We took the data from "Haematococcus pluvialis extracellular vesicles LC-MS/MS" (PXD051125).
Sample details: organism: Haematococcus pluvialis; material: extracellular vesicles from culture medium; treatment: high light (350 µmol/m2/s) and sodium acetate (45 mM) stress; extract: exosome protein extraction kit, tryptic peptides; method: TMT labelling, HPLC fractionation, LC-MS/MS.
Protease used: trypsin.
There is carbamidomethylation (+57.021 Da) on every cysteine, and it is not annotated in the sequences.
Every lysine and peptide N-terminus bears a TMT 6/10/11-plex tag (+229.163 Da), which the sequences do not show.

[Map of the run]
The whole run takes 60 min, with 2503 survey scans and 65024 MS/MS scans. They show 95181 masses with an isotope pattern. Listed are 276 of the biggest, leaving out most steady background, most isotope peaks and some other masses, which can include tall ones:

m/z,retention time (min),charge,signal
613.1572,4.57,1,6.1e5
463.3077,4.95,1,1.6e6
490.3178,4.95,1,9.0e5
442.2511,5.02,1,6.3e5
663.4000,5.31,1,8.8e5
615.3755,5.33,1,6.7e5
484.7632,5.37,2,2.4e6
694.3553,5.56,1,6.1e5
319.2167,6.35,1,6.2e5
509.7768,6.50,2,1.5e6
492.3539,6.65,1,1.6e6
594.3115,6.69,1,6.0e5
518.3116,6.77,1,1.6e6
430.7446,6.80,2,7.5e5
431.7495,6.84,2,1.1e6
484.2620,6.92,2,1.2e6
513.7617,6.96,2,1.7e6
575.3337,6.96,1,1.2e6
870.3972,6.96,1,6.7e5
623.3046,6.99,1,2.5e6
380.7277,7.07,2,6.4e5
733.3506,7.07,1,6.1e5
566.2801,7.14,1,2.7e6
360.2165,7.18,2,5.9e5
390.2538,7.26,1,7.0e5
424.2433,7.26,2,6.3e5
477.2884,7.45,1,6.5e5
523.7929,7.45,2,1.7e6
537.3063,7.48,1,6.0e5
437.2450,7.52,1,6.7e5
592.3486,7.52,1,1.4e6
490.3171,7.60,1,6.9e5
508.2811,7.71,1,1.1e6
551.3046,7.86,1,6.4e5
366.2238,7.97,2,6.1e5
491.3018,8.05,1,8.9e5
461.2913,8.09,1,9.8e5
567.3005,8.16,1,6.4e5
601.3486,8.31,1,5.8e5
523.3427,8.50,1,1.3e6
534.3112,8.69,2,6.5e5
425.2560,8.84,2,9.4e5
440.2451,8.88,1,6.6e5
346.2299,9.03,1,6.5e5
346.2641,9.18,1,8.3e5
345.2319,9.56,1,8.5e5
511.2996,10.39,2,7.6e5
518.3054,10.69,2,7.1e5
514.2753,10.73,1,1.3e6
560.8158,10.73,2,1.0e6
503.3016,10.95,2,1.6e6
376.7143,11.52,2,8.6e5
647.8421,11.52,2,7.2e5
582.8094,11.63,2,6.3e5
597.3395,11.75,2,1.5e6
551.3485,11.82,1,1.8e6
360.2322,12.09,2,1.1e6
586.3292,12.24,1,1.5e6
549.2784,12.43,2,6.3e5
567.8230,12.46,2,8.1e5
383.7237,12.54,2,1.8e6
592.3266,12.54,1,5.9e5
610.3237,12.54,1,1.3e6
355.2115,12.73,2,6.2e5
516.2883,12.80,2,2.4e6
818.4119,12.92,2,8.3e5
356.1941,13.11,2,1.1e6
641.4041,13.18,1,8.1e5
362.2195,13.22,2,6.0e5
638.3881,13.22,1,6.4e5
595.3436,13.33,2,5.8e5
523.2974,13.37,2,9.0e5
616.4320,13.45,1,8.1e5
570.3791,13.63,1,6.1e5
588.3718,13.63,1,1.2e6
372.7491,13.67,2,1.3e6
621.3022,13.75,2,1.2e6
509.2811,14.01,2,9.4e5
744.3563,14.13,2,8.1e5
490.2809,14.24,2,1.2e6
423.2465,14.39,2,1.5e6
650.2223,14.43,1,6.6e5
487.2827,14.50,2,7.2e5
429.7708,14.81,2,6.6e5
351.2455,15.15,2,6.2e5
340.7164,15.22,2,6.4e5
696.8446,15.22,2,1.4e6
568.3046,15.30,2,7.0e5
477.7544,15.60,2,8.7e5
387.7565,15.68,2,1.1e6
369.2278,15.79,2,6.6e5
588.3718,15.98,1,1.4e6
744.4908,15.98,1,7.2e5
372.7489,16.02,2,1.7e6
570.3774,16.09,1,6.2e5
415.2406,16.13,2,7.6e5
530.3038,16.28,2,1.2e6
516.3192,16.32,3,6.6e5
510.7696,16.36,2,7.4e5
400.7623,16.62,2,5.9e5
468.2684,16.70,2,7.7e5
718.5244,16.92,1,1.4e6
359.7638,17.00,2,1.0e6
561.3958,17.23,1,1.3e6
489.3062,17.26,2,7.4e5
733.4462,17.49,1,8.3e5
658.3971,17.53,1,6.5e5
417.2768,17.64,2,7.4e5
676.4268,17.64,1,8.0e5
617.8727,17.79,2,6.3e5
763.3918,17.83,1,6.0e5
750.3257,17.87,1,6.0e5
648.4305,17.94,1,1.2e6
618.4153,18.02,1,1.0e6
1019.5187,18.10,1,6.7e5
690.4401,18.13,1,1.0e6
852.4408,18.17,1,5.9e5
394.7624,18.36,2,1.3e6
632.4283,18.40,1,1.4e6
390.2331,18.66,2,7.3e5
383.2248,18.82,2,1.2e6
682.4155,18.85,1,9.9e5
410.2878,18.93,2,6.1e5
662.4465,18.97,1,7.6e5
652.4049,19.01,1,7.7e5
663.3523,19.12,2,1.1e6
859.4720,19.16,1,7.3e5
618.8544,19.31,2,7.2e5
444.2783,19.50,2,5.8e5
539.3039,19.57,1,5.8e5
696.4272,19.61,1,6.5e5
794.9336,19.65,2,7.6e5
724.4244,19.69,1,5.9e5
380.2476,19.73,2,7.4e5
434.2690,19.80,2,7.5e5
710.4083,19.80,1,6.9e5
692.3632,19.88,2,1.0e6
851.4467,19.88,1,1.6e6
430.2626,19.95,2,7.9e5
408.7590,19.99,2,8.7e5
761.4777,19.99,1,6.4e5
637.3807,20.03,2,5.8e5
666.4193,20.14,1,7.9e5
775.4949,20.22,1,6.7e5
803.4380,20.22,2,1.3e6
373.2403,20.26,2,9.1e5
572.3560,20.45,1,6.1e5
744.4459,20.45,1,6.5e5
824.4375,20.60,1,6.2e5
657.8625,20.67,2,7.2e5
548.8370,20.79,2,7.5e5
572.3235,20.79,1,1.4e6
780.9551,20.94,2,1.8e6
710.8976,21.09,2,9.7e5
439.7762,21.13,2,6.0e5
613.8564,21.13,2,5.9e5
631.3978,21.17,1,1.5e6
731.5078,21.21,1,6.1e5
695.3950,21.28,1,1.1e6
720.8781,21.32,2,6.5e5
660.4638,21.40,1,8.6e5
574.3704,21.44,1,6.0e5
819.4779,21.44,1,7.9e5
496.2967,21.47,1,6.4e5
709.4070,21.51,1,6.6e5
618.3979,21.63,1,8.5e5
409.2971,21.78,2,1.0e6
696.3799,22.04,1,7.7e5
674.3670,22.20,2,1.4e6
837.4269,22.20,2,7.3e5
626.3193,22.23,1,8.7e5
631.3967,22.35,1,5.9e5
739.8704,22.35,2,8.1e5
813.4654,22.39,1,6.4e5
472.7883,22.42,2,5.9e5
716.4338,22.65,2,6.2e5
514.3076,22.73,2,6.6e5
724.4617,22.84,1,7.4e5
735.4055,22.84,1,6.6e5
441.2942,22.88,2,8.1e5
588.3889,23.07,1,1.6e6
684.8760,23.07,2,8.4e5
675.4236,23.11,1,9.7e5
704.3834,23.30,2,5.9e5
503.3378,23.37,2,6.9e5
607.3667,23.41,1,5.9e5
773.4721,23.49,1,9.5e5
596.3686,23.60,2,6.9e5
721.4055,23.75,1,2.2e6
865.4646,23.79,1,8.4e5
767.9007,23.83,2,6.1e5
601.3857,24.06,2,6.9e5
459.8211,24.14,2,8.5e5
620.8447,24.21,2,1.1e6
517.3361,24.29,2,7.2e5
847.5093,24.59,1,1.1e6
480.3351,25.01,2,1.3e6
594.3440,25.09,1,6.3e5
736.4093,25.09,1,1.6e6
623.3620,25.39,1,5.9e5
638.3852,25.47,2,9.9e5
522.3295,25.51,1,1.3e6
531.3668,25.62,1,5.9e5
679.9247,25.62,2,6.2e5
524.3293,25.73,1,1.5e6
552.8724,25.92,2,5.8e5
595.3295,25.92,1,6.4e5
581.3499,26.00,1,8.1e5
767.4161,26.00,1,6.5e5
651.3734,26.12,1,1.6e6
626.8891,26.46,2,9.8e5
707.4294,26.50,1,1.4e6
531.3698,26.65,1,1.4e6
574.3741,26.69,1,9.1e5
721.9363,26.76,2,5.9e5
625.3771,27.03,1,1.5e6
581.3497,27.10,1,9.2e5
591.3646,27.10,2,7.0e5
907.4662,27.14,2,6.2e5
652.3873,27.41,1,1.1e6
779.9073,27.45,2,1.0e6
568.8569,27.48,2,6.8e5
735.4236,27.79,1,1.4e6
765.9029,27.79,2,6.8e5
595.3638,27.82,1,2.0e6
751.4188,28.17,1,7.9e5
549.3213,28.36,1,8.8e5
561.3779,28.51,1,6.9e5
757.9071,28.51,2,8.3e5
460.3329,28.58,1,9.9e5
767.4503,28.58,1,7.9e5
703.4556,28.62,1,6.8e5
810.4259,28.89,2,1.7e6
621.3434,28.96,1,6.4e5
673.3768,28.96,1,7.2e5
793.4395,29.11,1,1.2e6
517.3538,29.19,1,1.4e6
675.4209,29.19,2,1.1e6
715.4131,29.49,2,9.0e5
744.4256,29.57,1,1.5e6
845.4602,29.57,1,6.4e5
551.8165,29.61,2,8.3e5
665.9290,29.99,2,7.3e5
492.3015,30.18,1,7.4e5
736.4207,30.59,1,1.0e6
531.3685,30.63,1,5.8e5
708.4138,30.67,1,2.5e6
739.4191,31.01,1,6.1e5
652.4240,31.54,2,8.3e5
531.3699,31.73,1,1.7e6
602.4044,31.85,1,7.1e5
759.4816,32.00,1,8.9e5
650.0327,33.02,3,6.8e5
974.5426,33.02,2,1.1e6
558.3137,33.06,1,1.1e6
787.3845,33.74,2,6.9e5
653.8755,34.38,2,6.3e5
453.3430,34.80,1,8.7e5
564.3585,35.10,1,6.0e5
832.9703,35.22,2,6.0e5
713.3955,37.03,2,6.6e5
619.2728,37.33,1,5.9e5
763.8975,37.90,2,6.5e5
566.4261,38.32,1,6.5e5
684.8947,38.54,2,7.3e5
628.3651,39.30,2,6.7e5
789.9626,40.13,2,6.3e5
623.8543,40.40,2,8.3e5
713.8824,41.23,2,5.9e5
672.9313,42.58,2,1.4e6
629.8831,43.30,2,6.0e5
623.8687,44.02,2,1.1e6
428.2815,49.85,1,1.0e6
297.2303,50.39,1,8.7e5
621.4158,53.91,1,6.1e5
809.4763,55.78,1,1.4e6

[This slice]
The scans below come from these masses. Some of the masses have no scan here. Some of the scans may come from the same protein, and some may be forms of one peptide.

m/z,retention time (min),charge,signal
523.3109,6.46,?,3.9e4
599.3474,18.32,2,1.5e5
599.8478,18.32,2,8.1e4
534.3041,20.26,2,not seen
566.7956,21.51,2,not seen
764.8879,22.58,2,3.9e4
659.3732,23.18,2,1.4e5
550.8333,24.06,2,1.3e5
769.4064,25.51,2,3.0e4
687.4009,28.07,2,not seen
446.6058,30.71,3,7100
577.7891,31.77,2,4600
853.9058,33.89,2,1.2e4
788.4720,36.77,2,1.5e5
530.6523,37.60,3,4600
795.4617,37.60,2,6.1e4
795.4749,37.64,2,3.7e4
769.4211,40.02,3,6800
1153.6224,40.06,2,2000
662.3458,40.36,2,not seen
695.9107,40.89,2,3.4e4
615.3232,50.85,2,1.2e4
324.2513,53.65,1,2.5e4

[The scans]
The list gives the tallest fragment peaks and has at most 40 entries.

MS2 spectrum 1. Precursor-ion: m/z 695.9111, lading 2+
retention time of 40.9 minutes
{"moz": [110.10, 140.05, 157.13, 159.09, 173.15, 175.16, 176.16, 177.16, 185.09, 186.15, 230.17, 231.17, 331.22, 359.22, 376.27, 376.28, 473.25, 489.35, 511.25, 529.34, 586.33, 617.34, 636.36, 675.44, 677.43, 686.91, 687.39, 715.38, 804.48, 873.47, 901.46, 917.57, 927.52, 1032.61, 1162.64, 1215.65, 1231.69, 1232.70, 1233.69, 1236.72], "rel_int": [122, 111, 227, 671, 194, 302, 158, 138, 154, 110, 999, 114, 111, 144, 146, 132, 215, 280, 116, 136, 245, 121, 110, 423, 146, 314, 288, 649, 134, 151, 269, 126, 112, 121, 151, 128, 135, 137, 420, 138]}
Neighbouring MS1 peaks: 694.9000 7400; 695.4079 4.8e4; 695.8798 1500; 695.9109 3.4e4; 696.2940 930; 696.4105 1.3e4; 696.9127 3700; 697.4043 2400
Matches:
#1 ENLEWLK with an M+1 precursor 99%
Protein: 26S proteasome non-ATPase regulatory subunit 1 homolog (HaLaN_17788, A0A699ZNY0, Haematococcus lacustris)
Ions assigned: intact tag = 230.17 | imm W = 159.09 | b4 = 715.38 | y3 = 675.44 | p-NH3(2+) = 686.91 | a4 = 687.39 | y2 = 489.35 | b5 = 901.46 | b3 = 586.33 | b2 = 473.25 | a5 = 873.47 | b1 = 359.22 | y4 = 804.48 | y1 = 376.28 | y5 = 917.57 | a1 = 331.22

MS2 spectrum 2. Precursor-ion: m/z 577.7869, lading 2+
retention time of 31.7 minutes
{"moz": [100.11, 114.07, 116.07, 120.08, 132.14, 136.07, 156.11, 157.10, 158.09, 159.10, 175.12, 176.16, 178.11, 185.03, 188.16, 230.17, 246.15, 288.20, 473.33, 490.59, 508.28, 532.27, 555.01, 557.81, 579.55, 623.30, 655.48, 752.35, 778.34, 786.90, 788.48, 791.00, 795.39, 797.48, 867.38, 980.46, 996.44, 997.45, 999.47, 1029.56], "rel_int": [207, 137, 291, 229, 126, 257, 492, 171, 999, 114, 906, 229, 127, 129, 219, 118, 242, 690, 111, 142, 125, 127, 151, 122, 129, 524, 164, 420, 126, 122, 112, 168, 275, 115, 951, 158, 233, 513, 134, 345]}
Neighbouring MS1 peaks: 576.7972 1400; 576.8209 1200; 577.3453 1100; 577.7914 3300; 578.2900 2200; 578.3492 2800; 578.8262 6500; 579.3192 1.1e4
Matches:
#1 FDMEDIR 90%
Protein: Flagellar outer dynein arm heavy chain beta (HaLaN_06868, A0A699YP87, Haematococcus lacustris)
Ions assigned: y1-NH3 = 158.09 | b5 = 867.38 | y1 = 175.12 | y2 = 288.20 | b3 = 623.30 | b4 = 752.35 | imm F = 120.08 | b6 = 980.46 | y4 = 532.27 | y6 = 778.34 | y1-NH3 13C = 159.10

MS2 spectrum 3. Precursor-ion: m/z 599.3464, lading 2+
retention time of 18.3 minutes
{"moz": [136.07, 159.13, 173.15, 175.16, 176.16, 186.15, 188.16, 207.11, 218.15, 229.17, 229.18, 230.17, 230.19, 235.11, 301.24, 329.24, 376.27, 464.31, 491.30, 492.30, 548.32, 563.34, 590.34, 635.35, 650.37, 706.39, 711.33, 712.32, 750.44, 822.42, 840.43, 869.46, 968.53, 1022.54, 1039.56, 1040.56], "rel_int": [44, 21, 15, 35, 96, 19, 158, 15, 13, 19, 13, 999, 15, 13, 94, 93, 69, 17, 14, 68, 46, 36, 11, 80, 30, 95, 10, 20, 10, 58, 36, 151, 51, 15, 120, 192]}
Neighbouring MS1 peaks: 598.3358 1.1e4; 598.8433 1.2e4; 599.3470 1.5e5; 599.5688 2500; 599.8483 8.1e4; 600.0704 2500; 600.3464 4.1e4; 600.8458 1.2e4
Matches:
#1 VYASGDK 95%
Protein: Iso_dh domain-containing protein (HaLaN_04478, A0A699YGS3, Haematococcus lacustris)
Ions assigned: intact tag = 230.17 | y6 = 869.46 | y5 = 706.39 | a1 = 301.24 | b1 = 329.24 | y4 = 635.35 | y1 = 376.27 | b2 = 492.30 | b6 = 822.42 | y3 = 548.32 | imm Y = 136.07 | b3 = 563.34 | b4 = 650.37 | a2 = 464.31 | y2 = 491.30 | p-H2O(2+) = 590.34

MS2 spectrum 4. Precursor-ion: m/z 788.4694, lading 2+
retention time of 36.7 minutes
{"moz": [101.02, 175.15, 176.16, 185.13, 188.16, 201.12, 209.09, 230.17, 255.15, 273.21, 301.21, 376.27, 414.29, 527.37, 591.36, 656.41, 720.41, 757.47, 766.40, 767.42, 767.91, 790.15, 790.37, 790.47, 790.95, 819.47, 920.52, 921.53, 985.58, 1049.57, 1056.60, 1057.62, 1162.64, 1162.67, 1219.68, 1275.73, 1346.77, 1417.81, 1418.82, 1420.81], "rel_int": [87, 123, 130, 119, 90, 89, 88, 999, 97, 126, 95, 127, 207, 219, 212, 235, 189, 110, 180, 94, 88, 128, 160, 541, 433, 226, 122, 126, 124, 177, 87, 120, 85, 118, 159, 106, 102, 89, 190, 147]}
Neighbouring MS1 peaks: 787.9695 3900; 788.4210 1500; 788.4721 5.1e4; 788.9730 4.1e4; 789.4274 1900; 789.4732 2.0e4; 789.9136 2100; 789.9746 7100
Matches:
#1 ALIETVEAGSK 99%
Protein: Proteasome subunit alpha type (HaLaN_21799, A0A699ZZ21, Haematococcus lacustris)
Ions assigned: intact tag = 230.17 | b4 = 656.41 | y6 = 819.47 | b3 = 527.37 | y4 = 591.36 | b2 = 414.29 | y5 = 720.41 | y8 = 1049.57 | y1 = 376.27 | y7 13C = 921.53 | a1 = 273.21 | b7 = 985.58 | y7 = 920.52 | y9 = 1162.67 | b5 = 757.47 | y10 = 1275.73 | b1 = 301.21 | b8 = 1056.60

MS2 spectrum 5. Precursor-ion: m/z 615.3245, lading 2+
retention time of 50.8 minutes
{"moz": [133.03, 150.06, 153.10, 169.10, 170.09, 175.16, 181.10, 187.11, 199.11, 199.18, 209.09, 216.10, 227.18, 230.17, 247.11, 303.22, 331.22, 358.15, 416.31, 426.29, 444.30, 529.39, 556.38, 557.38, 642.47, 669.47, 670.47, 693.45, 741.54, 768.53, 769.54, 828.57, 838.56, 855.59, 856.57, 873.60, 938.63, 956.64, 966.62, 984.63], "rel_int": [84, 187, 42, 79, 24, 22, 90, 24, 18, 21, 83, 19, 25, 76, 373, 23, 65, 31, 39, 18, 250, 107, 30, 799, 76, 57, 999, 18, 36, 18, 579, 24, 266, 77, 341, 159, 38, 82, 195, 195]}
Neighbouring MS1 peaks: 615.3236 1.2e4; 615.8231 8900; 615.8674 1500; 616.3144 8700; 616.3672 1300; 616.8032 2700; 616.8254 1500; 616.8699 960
Matches: no confident match

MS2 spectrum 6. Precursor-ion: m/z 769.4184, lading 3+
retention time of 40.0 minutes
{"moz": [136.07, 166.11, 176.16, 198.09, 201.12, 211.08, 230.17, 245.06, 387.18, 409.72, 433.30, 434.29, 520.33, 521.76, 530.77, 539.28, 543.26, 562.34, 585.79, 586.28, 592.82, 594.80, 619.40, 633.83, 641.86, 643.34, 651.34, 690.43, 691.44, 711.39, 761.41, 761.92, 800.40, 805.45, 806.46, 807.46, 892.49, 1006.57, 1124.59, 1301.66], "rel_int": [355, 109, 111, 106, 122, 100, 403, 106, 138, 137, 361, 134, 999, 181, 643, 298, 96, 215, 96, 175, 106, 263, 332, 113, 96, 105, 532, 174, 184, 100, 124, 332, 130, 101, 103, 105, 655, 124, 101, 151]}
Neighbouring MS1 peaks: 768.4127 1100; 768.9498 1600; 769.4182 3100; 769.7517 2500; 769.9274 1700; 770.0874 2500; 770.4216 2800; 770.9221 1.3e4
Matches:
#1 IVM(ox)NNNEQLLSDAVSGK 90%
Protein: REJ domain-containing protein (HaLaN_28324, A0A6A0ABD8, Haematococcus lacustris)
Ions assigned: y3 = 520.33 | y7 = 892.49 | intact tag = 230.17 | y2 = 433.30 | y4 = 619.40 | y5 = 690.43 | b9 = 1301.66 | LSDA internal = 387.18 | y6 13C2 = 807.46 | y6 13C = 806.46 | y6 = 805.45 | b8-CH4SO = 1124.59

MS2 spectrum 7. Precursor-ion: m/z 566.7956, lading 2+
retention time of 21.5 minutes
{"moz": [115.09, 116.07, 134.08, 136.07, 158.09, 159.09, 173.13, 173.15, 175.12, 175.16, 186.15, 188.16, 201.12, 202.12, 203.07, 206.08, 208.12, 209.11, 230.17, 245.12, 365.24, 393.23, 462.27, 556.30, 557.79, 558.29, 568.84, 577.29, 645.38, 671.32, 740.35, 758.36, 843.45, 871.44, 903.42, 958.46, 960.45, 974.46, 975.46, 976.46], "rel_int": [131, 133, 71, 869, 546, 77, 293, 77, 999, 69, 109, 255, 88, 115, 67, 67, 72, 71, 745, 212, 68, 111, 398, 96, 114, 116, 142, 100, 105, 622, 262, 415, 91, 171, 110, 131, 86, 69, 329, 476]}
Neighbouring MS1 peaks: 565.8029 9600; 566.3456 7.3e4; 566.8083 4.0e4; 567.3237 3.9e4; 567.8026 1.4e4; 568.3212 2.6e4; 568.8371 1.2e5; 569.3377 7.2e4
Matches:
#1 YYDSLSR 99%
Protein: REJ domain-containing protein (HaLaN_28324, A0A6A0ABD8, Haematococcus lacustris)
Ions assigned: y1 = 175.12 | imm Y = 136.07 | intact tag = 230.17 | b3 = 671.32 | y1-NH3 = 158.09 | b4 = 758.36 | y4 = 462.27 | SL-CO internal = 173.13 | y6 = 740.35 | y2-NH3 = 245.12 | b5 = 871.44 | b6 = 958.46 | p-H2O(2+) 13C = 558.29 | p-H2O(2+) = 557.79 | b1 = 393.23 | y5 = 577.29 | b2 = 556.30 | a5 = 843.45 | SL internal = 201.12 | a1 = 365.24 | DS internal = 203.07

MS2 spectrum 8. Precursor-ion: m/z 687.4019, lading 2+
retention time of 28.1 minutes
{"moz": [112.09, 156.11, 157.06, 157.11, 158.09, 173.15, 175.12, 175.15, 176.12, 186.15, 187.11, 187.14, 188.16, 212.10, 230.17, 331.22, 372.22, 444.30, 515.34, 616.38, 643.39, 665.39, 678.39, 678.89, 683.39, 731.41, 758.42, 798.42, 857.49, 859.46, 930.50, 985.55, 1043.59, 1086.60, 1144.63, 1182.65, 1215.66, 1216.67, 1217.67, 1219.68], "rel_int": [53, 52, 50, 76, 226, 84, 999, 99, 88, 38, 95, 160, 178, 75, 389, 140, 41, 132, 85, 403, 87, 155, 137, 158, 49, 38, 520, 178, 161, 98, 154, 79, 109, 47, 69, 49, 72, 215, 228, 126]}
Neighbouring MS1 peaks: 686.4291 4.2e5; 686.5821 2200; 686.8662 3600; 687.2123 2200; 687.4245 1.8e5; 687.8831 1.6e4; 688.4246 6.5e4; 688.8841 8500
Matches:
#1 TIAQDVQTIR 99%
Protein: Uncharacterized protein (HaLaN_19231, A0A699ZSW8, Haematococcus lacustris)
Ions assigned: y1 = 175.12 | b5 = 758.42 | y5 = 616.38 | intact tag = 230.17 | y1-NH3 = 158.09 | b6 = 857.49 | p-NH3(2+) = 678.89 | y8 = 930.50 | b1 = 331.22 | p-H2O(2+) = 678.39 | b2 = 444.30 | y9 = 1043.59 | y7 = 859.46 | b4 = 643.39 | b3 = 515.34 | b7 = 985.55 | imm R-NH3 = 112.09 | b9-NH3 = 1182.65 | b8 = 1086.60 | y3-NH3 = 372.22 | y6 = 731.41

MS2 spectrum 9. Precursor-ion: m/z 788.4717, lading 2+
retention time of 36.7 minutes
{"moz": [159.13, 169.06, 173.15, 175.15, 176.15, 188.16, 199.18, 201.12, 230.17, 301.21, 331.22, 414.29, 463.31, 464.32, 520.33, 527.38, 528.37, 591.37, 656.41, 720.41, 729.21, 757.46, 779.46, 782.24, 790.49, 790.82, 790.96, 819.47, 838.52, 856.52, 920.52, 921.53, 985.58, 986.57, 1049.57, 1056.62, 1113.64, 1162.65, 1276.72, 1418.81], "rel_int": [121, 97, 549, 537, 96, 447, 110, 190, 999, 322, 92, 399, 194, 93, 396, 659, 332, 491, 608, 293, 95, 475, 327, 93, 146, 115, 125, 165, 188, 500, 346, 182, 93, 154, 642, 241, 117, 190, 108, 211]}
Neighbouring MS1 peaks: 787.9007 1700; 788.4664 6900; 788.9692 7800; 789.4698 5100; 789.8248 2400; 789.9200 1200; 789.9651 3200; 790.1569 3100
The same precursor as scan 4 and at about the same time. Shared peaks include that scan's b7, b8, y4, y5, y6, y7, y8 and y9.
Matches:
#1 ALIETVEAGSK 99%
Protein: Proteasome subunit alpha type (HaLaN_21799, A0A699ZZ21, Haematococcus lacustris)
Ions assigned: intact tag = 230.17 | b3 = 527.38 | y8 = 1049.57 | b4 = 656.41 | b6 = 856.52 | y4 = 591.37 | b5 = 757.46 | b2 = 414.29 | y3 = 520.33 | y7 = 920.52 | p-H2O(2+) = 779.46 | b1 = 301.21 | y5 = 720.41 | b8 = 1056.62 | y2 = 463.31 | TV internal = 201.12 | y9 = 1162.65 | b6-H2O = 838.52 | y6 = 819.47 | b9 = 1113.64 | b7 = 985.58

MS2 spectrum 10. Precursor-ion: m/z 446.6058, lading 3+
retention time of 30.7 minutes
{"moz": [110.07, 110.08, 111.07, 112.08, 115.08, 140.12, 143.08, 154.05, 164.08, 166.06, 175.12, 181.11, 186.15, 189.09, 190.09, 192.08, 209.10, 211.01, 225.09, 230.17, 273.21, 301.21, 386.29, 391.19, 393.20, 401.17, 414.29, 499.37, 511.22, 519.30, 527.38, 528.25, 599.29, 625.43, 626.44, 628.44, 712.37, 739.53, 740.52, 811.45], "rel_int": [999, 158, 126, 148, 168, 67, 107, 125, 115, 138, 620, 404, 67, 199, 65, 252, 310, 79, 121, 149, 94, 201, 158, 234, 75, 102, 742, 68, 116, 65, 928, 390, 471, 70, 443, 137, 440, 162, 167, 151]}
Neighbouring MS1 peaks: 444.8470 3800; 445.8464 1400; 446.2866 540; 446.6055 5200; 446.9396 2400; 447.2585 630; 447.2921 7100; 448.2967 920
Matches:
#1 ALVLIAFAQY 90%
Protein: Albumin (ALB, P02768, Homo sapiens), a common contaminant
Ions assigned: b2 = 414.29 | y5 = 599.29 | b4 = 626.44 | y6 = 712.37 | y4 = 528.25 | b1 = 301.21 | b5 = 739.53 | a2 = 386.29 | y4-NH3 = 511.22 | a1 = 273.21

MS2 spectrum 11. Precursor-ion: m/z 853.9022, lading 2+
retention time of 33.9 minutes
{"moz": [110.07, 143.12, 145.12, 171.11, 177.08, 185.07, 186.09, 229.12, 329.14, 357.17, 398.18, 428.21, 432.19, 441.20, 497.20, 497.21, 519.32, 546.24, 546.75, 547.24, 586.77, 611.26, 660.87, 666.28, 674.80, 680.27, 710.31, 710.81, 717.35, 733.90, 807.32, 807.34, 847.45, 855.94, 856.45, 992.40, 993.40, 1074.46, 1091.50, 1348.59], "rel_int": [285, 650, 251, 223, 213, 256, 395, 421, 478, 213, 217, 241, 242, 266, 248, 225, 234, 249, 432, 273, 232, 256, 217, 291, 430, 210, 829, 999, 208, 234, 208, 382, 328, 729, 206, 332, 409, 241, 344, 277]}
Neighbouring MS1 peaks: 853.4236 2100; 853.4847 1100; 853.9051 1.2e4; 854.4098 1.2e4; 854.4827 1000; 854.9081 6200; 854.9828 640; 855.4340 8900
Matches:
#1 CCEQGQVEQAVGL 75%
Protein: 26S proteasome non-ATPase regulatory subunit 1 homolog (HaLaN_17788, A0A699ZNY0, Haematococcus lacustris), if the peptide is right
Ions assigned: b6 13C = 993.40 | b4 = 807.34 | b7 = 1091.50 | b6 = 992.40 | b9 = 1348.59 | b7-NH3 = 1074.46 | y2-H2O = 171.11

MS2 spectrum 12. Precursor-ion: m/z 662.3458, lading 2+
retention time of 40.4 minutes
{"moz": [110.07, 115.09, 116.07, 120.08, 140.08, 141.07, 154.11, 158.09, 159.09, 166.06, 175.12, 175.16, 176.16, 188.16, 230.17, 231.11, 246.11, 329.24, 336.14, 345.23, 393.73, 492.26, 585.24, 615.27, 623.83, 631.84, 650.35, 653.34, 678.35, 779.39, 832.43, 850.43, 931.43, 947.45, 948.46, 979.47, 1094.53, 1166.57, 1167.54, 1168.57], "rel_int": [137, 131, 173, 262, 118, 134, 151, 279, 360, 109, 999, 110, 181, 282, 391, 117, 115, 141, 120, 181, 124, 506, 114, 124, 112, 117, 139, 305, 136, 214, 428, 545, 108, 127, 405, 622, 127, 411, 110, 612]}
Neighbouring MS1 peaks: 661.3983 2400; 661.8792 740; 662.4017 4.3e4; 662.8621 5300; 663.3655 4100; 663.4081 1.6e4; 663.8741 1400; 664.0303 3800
Matches:
#1 FDWTAEVAR 99%
Protein: Protein DETOXIFICATION (HaLaN_09474, A0A699Z3T1, Haematococcus lacustris)
Ions assigned: y1 = 175.12 | b6 = 979.47 | b5 = 850.43 | b2 = 492.26 | y7 = 832.43 | intact tag = 230.17 | imm W = 159.09 | p-H2O(2+) = 653.34 | y1-NH3 = 158.09 | imm F = 120.08 | b4 = 779.39 | y3 = 345.23 | a3 = 650.35 | b3 = 678.35 | y8 = 947.45

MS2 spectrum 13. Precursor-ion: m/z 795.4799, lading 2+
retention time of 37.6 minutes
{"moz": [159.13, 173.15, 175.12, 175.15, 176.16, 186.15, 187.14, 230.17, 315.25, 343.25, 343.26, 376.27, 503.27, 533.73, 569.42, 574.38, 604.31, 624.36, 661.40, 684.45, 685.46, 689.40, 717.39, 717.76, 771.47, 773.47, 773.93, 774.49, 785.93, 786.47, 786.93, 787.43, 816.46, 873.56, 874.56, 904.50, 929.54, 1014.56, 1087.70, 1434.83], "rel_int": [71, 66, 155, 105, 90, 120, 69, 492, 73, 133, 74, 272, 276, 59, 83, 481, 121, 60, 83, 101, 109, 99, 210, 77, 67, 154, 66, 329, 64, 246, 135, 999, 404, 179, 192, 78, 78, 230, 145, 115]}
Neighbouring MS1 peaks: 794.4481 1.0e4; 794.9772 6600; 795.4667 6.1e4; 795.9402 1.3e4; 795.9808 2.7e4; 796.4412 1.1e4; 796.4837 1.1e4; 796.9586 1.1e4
Matches:
#1 GTDTIVLGVEK 99%
Protein: Proteasome subunit alpha type (HaLaN_21799, A0A699ZZ21, Haematococcus lacustris)
Ions assigned: intact tag = 230.17 | b6 = 816.46 | y5 = 774.49 | b3 = 503.27 | y1 = 376.27 | p-H2O(2+) = 786.47 | b5 = 717.39 | y6 13C = 874.56 | y6 = 873.56 | y8 = 1087.70 | b4 = 604.31 | a5 = 689.40 | y4 = 661.40 | b7 = 929.54

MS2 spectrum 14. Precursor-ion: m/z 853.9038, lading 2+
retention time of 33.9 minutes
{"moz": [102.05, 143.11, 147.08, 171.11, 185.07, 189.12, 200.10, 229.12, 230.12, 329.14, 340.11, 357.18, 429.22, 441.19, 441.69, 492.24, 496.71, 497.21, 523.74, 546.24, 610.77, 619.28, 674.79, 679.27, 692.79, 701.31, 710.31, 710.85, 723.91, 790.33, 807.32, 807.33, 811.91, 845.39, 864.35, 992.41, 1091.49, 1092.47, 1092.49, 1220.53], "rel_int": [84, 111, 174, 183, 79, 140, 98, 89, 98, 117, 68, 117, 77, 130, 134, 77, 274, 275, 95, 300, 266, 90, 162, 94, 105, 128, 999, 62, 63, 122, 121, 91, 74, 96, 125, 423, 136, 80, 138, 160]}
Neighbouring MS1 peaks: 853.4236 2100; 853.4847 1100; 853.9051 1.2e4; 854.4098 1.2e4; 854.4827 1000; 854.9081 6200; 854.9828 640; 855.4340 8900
Matches:
#1 CCEQGQVEQAVGL 99%
Protein: 26S proteasome non-ATPase regulatory subunit 1 homolog (HaLaN_17788, A0A699ZNY0, Haematococcus lacustris)
Ions assigned: b6 = 992.41 | y2-H2O = 171.11 | b8 = 1220.53 | y2 = 189.12 | b7 13C = 1092.49 | b7 = 1091.49 | b5 = 864.35 | p-NH3(2+) = 845.39 | b3 = 679.27 | b4 = 807.33 | imm E = 102.05

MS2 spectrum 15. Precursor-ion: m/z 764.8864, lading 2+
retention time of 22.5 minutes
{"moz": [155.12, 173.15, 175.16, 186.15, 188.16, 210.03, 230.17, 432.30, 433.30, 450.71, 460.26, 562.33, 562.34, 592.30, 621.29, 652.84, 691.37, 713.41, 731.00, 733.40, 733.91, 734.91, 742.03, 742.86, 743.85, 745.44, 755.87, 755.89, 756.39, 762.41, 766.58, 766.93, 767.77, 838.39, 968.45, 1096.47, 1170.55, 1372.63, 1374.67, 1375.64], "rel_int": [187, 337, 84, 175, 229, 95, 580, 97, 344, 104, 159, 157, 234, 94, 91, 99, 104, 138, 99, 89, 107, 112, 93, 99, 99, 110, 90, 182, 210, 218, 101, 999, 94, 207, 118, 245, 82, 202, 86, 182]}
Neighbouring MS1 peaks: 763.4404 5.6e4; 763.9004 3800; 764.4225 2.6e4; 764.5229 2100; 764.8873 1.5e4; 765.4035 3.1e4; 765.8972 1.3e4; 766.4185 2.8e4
Matches:
#1 ETCFAEEGK 99%
Protein: Albumin (ALB, P02768, Homo sapiens), a common contaminant
Ions assigned: intact tag = 230.17 | y2 = 433.30 | b7 = 1096.47 | y3 = 562.34 | y5 = 762.41 | p-NH3(2+) = 756.39 | b5 = 838.39 | p-H2O(2+) = 755.89 | b2 = 460.26 | y4 = 691.37 | a3 = 592.30 | y8 = 1170.55

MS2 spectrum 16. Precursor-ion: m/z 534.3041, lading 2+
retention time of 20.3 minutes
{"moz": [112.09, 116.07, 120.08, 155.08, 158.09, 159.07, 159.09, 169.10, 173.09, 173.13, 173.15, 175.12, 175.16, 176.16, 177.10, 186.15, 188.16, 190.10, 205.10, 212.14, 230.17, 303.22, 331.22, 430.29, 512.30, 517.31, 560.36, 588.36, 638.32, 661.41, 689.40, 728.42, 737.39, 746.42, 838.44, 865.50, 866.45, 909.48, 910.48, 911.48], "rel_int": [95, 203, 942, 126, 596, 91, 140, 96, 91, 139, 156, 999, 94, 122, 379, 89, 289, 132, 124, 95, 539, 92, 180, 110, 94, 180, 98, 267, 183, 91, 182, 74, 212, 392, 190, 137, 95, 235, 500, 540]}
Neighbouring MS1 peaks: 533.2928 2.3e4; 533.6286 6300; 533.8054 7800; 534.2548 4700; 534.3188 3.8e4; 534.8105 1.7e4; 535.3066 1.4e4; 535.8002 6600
Matches:
#1 TVSATGFR 99%
Protein: REJ domain-containing protein (HaLaN_28324, A0A6A0ABD8, Haematococcus lacustris)
Ions assigned: y1 = 175.12 | imm F = 120.08 | y1-NH3 = 158.09 | intact tag = 230.17 | b6 = 746.42 | GF-CO internal = 177.10 | b4 = 588.36 | y7 = 737.39 | y6 = 638.32 | b5 = 689.40 | b3 = 517.31 | b1 = 331.22 | AT-H2O internal = 155.08 | GF internal = 205.10 | b2 = 430.29 | a4 = 560.36 | imm R-NH3 = 112.09 | a1 = 303.22 | a5 = 661.41 | SA internal = 159.07 | AT internal = 173.09 | b6-H2O = 728.42

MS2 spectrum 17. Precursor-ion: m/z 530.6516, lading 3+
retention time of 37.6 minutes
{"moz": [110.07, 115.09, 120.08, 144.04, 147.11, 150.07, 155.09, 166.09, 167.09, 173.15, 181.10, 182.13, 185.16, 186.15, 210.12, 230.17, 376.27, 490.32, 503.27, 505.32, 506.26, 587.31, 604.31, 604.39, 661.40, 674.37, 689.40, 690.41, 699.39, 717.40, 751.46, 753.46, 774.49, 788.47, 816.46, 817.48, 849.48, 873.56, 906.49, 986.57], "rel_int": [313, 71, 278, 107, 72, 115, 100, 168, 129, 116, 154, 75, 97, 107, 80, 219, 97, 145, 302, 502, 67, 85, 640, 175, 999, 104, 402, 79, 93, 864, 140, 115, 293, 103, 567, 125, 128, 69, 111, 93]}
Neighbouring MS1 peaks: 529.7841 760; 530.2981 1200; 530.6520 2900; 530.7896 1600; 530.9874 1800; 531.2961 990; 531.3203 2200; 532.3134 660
Same neutral mass as scan 13, at another charge and at about the same time. The peaks in common include scan 13's b3, b4, b5, b6, y1, y4, y5 and y6.
Matches:
#1 GTDTIVLGVEK 99%
Protein: Proteasome subunit alpha type (HaLaN_21799, A0A699ZZ21, Haematococcus lacustris)
Ions assigned: y4 = 661.40 | b5 = 717.40 | b4 = 604.31 | b6 = 816.46 | y2 = 505.32 | a5 = 689.40 | b3 = 503.27 | y5 = 774.49 | intact tag = 230.17 | y3 = 604.39 | a6 = 788.47 | y1 = 376.27 | b5-H2O = 699.39 | b8 = 986.57 | y6 = 873.56

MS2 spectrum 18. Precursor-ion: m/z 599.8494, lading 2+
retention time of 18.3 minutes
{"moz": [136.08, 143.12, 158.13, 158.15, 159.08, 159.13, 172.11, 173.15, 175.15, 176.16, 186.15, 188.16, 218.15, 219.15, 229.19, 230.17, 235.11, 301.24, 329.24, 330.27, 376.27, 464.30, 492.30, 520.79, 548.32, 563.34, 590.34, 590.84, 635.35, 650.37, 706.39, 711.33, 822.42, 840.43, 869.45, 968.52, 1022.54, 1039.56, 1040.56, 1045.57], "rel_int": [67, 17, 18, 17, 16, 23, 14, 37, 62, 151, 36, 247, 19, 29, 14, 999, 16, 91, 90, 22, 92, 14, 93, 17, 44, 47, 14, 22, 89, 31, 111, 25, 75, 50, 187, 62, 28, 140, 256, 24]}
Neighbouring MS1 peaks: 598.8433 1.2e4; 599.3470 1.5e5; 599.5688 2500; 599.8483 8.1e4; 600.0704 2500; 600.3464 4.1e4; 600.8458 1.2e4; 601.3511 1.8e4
Matches:
#1 VYASGDK with an M+1 precursor 98%
Protein: Iso_dh domain-containing protein (HaLaN_04478, A0A699YGS3, Haematococcus lacustris)
Ions assigned: intact tag = 230.17 | y6 = 869.45 | y5 = 706.39 | b2 = 492.30 | y1 = 376.27 | a1 = 301.24 | b1 = 329.24 | y4 = 635.35 | b6 = 822.42 | imm Y = 136.08 | b3 = 563.34 | y3 = 548.32 | b4 = 650.37 | p-H2O(2+) 13C = 590.84 | p-H2O(2+) = 590.34 | a2 = 464.30

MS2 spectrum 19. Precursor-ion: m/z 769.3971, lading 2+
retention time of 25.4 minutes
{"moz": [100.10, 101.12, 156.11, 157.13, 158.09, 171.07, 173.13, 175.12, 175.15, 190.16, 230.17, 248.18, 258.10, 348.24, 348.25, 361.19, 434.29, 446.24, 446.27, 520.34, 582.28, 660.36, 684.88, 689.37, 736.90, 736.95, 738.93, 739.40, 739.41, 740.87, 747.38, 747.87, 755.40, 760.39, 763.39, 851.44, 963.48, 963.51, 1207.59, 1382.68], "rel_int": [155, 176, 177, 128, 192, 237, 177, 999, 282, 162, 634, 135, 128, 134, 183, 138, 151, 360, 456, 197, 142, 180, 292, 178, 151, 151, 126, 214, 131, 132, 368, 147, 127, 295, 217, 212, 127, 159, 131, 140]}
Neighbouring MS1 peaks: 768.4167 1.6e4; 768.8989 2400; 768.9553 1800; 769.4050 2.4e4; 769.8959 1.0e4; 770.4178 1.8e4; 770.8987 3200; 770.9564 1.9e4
Matches:
#1 TDELSSTEASLR 99%
Protein: S4 RNA-binding domain-containing protein (HaLaN_05428, A0A699YKX7, Haematococcus lacustris)
Ions assigned: y1 = 175.12 | intact tag = 230.17 | y4 = 446.27 | b2 = 446.24 | p-H2O(2+) = 760.39 | y7 = 763.39 | y1-NH3 = 158.09 | b7 = 963.48

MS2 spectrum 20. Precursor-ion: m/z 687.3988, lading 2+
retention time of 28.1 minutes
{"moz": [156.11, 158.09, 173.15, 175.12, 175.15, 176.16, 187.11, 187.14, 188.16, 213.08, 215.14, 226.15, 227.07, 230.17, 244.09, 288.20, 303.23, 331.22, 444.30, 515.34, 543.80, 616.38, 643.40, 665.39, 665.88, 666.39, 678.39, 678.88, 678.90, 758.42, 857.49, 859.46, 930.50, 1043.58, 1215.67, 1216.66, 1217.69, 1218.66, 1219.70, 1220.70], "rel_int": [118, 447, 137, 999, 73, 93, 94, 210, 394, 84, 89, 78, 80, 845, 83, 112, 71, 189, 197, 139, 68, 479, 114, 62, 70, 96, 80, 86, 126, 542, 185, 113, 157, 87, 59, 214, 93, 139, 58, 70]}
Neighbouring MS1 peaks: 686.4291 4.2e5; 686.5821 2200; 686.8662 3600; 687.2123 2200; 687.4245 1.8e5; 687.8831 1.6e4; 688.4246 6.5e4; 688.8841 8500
Same precursor as scan 8 and at about the same time. Shared peaks include that scan's b4, b5, b6, y1, y5, y7, y8 and y9.
Matches:
#1 TIAQDVQTIR 99%
Protein: Uncharacterized protein (HaLaN_19231, A0A699ZSW8, Haematococcus lacustris)
Ions assigned: y1 = 175.12 | intact tag = 230.17 | b5 = 758.42 | y5 = 616.38 | y1-NH3 = 158.09 | b2 = 444.30 | b1 = 331.22 | b6 = 857.49 | y8 = 930.50 | b3 = 515.34 | b4 = 643.40 | y7 = 859.46 | y2 = 288.20 | y9 = 1043.58 | p-NH3(2+) = 678.88 | p-H2O(2+) = 678.39 | a1 = 303.23

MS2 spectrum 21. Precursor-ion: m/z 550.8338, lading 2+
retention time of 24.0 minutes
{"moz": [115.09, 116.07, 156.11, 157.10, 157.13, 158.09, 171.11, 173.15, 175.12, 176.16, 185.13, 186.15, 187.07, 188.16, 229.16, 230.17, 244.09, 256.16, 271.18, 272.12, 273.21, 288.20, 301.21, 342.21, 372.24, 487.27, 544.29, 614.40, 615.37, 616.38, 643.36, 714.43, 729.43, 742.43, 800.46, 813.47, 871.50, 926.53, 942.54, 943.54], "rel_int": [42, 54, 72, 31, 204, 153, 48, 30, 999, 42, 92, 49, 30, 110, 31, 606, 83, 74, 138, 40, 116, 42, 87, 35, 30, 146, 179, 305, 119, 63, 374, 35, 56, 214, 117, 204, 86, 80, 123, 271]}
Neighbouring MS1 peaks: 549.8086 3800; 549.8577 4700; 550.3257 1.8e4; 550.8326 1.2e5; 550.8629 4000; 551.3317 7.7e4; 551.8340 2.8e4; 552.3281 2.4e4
Matches:
#1 AADGVVAIR 99%
Protein: 26S proteasome non-ATPase regulatory subunit 1 homolog (HaLaN_17788, A0A699ZNY0, Haematococcus lacustris)
Ions assigned: y1 = 175.12 | intact tag = 230.17 | b5 = 643.36 | y6 = 614.40 | b6 = 742.43 | AI-CO internal = 157.13 | b7 = 813.47 | b4 = 544.29 | y1-NH3 = 158.09 | b3 = 487.27 | y2-NH3 = 271.18 | a5 = 615.37 | y8 = 800.46 | a1 = 273.21 | AI internal = 185.13 | b1 = 301.21 | ADG internal = 244.09 | GVV internal = 256.16 | y7 = 729.43 | VA internal = 171.11 | y2 = 288.20 | DGV internal = 272.12 | a6 = 714.43 | y3-NH3 = 342.21 | GV internal = 157.10 | AD internal = 187.07 | b2 = 372.24

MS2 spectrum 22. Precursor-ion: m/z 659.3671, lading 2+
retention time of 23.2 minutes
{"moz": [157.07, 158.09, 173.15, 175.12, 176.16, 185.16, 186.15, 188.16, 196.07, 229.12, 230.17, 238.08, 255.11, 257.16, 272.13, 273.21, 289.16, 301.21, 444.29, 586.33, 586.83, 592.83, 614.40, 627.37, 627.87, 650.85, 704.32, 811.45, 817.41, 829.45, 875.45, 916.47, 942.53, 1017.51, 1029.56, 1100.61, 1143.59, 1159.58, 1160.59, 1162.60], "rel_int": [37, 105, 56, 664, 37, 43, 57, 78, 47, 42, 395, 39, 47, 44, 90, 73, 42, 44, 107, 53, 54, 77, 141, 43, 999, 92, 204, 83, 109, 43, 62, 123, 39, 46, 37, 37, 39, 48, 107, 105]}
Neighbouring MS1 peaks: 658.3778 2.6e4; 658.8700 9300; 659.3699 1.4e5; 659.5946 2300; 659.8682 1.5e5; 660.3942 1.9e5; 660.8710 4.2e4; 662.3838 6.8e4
Matches:
#1 ACQDLVINR 90%
Protein: 26S proteasome non-ATPase regulatory subunit 1 homolog (HaLaN_17788, A0A699ZNY0, Haematococcus lacustris)
Ions assigned: y1 = 175.12 | intact tag = 230.17 | b4 = 704.32 | y5 = 614.40 | b6 = 916.47 | b5 = 817.41 | y1-NH3 = 158.09 | p-NH3(2+) = 650.85 | y2-NH3 = 272.13 | a1 = 273.21 | y8 = 1017.51 | b1 = 301.21 | y2 = 289.16 | b7 = 1029.56

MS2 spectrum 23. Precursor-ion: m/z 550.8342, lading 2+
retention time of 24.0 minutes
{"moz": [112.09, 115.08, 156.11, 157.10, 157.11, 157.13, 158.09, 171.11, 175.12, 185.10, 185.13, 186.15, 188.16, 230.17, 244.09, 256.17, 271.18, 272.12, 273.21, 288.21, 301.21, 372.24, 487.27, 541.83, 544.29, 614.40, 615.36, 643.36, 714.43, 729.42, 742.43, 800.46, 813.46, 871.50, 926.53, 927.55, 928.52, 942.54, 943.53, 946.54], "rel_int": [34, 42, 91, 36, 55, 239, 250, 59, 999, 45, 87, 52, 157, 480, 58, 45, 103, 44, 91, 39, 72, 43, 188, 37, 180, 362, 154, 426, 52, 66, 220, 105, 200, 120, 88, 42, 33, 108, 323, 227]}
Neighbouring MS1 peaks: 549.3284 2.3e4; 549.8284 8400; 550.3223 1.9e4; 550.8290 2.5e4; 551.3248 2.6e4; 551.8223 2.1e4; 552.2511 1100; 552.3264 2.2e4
The same precursor as scan 21 and at about the same time. Recurring here: that scan's b5, b6, b7, y1, y2, y6, y7 and y8.
Matches:
#1 AADGVVAIR 99%
Protein: 26S proteasome non-ATPase regulatory subunit 1 homolog (HaLaN_17788, A0A699ZNY0, Haematococcus lacustris)
Ions assigned: y1 = 175.12 | intact tag = 230.17 | b5 = 643.36 | y6 = 614.40 | y1-NH3 = 158.09 | AI-CO internal = 157.13 | b6 = 742.43 | b7 = 813.46 | b3 = 487.27 | b4 = 544.29 | a5 = 615.36 | y8 = 800.46 | y2-NH3 = 271.18 | a1 = 273.21 | AI internal = 185.13 | b1 = 301.21 | y7 = 729.42 | VA internal = 171.11 | ADG internal = 244.09 | y1-H2O = 157.11 | a6 = 714.43 | GVV internal = 256.17 | DGV internal = 272.12 | b2 = 372.24 | y2 = 288.21 | p-H2O(2+) = 541.83 | GV internal = 157.10 | imm R-NH3 = 112.09

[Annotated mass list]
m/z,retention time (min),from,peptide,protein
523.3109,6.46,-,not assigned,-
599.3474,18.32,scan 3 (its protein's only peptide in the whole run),VYASGDK,Iso_dh domain-containing protein (A0A699YGS3) (rests on one peptide)
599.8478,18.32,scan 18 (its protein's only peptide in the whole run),VYASGDK with an M+1 precursor,Iso_dh domain-containing protein (A0A699YGS3) (rests on one peptide)
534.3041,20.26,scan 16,TVSATGFR,REJ domain-containing protein (A0A6A0ABD8)
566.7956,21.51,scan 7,YYDSLSR,REJ domain-containing protein (A0A6A0ABD8)
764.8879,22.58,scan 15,ETCFAEEGK,"ALB of Homo sapiens, a contaminant"
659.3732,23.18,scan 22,ACQDLVINR,26S proteasome non-ATPase regulatory subunit 1 homolog (A0A699ZNY0)
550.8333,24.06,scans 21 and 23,AADGVVAIR,26S proteasome non-ATPase regulatory subunit 1 homolog (A0A699ZNY0)
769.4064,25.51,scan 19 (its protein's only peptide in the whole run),TDELSSTEASLR,S4 RNA-binding domain-containing protein (A0A699YKX7) (rests on one peptide)
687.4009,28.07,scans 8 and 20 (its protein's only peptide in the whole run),TIAQDVQTIR,Uncharacterized protein (A0A699ZSW8) (rests on one peptide)
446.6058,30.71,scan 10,ALVLIAFAQY,"ALB of Homo sapiens, a contaminant"
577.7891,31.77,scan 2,FDMEDIR,Flagellar outer dynein arm heavy chain beta (A0A699YP87)
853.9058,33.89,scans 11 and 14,CCEQGQVEQAVGL,26S proteasome non-ATPase regulatory subunit 1 homolog (A0A699ZNY0)
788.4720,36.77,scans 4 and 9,ALIETVEAGSK,Proteasome subunit alpha type (A0A699ZZ21)
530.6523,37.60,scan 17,GTDTIVLGVEK,Proteasome subunit alpha type (A0A699ZZ21)
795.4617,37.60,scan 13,GTDTIVLGVEK,Proteasome subunit alpha type (A0A699ZZ21)
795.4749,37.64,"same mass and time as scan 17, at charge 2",GTDTIVLGVEK,Proteasome subunit alpha type (A0A699ZZ21)
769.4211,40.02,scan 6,IVM(ox)NNNEQLLSDAVSGK,REJ domain-containing protein (A0A6A0ABD8)
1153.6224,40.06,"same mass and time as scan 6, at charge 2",IVM(ox)NNNEQLLSDAVSGK,REJ domain-containing protein (A0A6A0ABD8)
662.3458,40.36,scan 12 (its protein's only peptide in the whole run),FDWTAEVAR,Protein DETOXIFICATION (A0A699Z3T1) (rests on one peptide)
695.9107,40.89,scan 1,ENLEWLK with an M+1 precursor,26S proteasome non-ATPase regulatory subunit 1 homolog (A0A699ZNY0)
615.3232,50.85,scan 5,not assigned,-
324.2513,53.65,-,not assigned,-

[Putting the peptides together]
- Scans 1, 14, 21, 22 and 23: 4 peptides of 26S proteasome non-ATPase regulatory subunit 1 homolog (HaLaN_17788, A0A699ZNY0, Haematococcus lacustris). These scans cover residues 141-153, 170-178, 183-191 and 343-349 of its 355 residues. Scan 11 may belong here too.
- Scans 4, 9, 13 and 17: 2 peptides of Proteasome subunit alpha type (HaLaN_21799, A0A699ZZ21, Haematococcus lacustris). These scans cover residues 27-37 and 181-191 of its 238 residues.
- Scans 6, 7 and 16: 3 peptides of REJ domain-containing protein (HaLaN_28324, A0A6A0ABD8, Haematococcus lacustris). These scans cover residues 84-90, 825-841 and 1352-1359 of its 1817 residues.
- Scans 10 and 15: 2 peptides of Albumin (ALB, P02768, Homo sapiens), a common contaminant. These scans cover residues 45-54 and 589-597 of its 609 residues.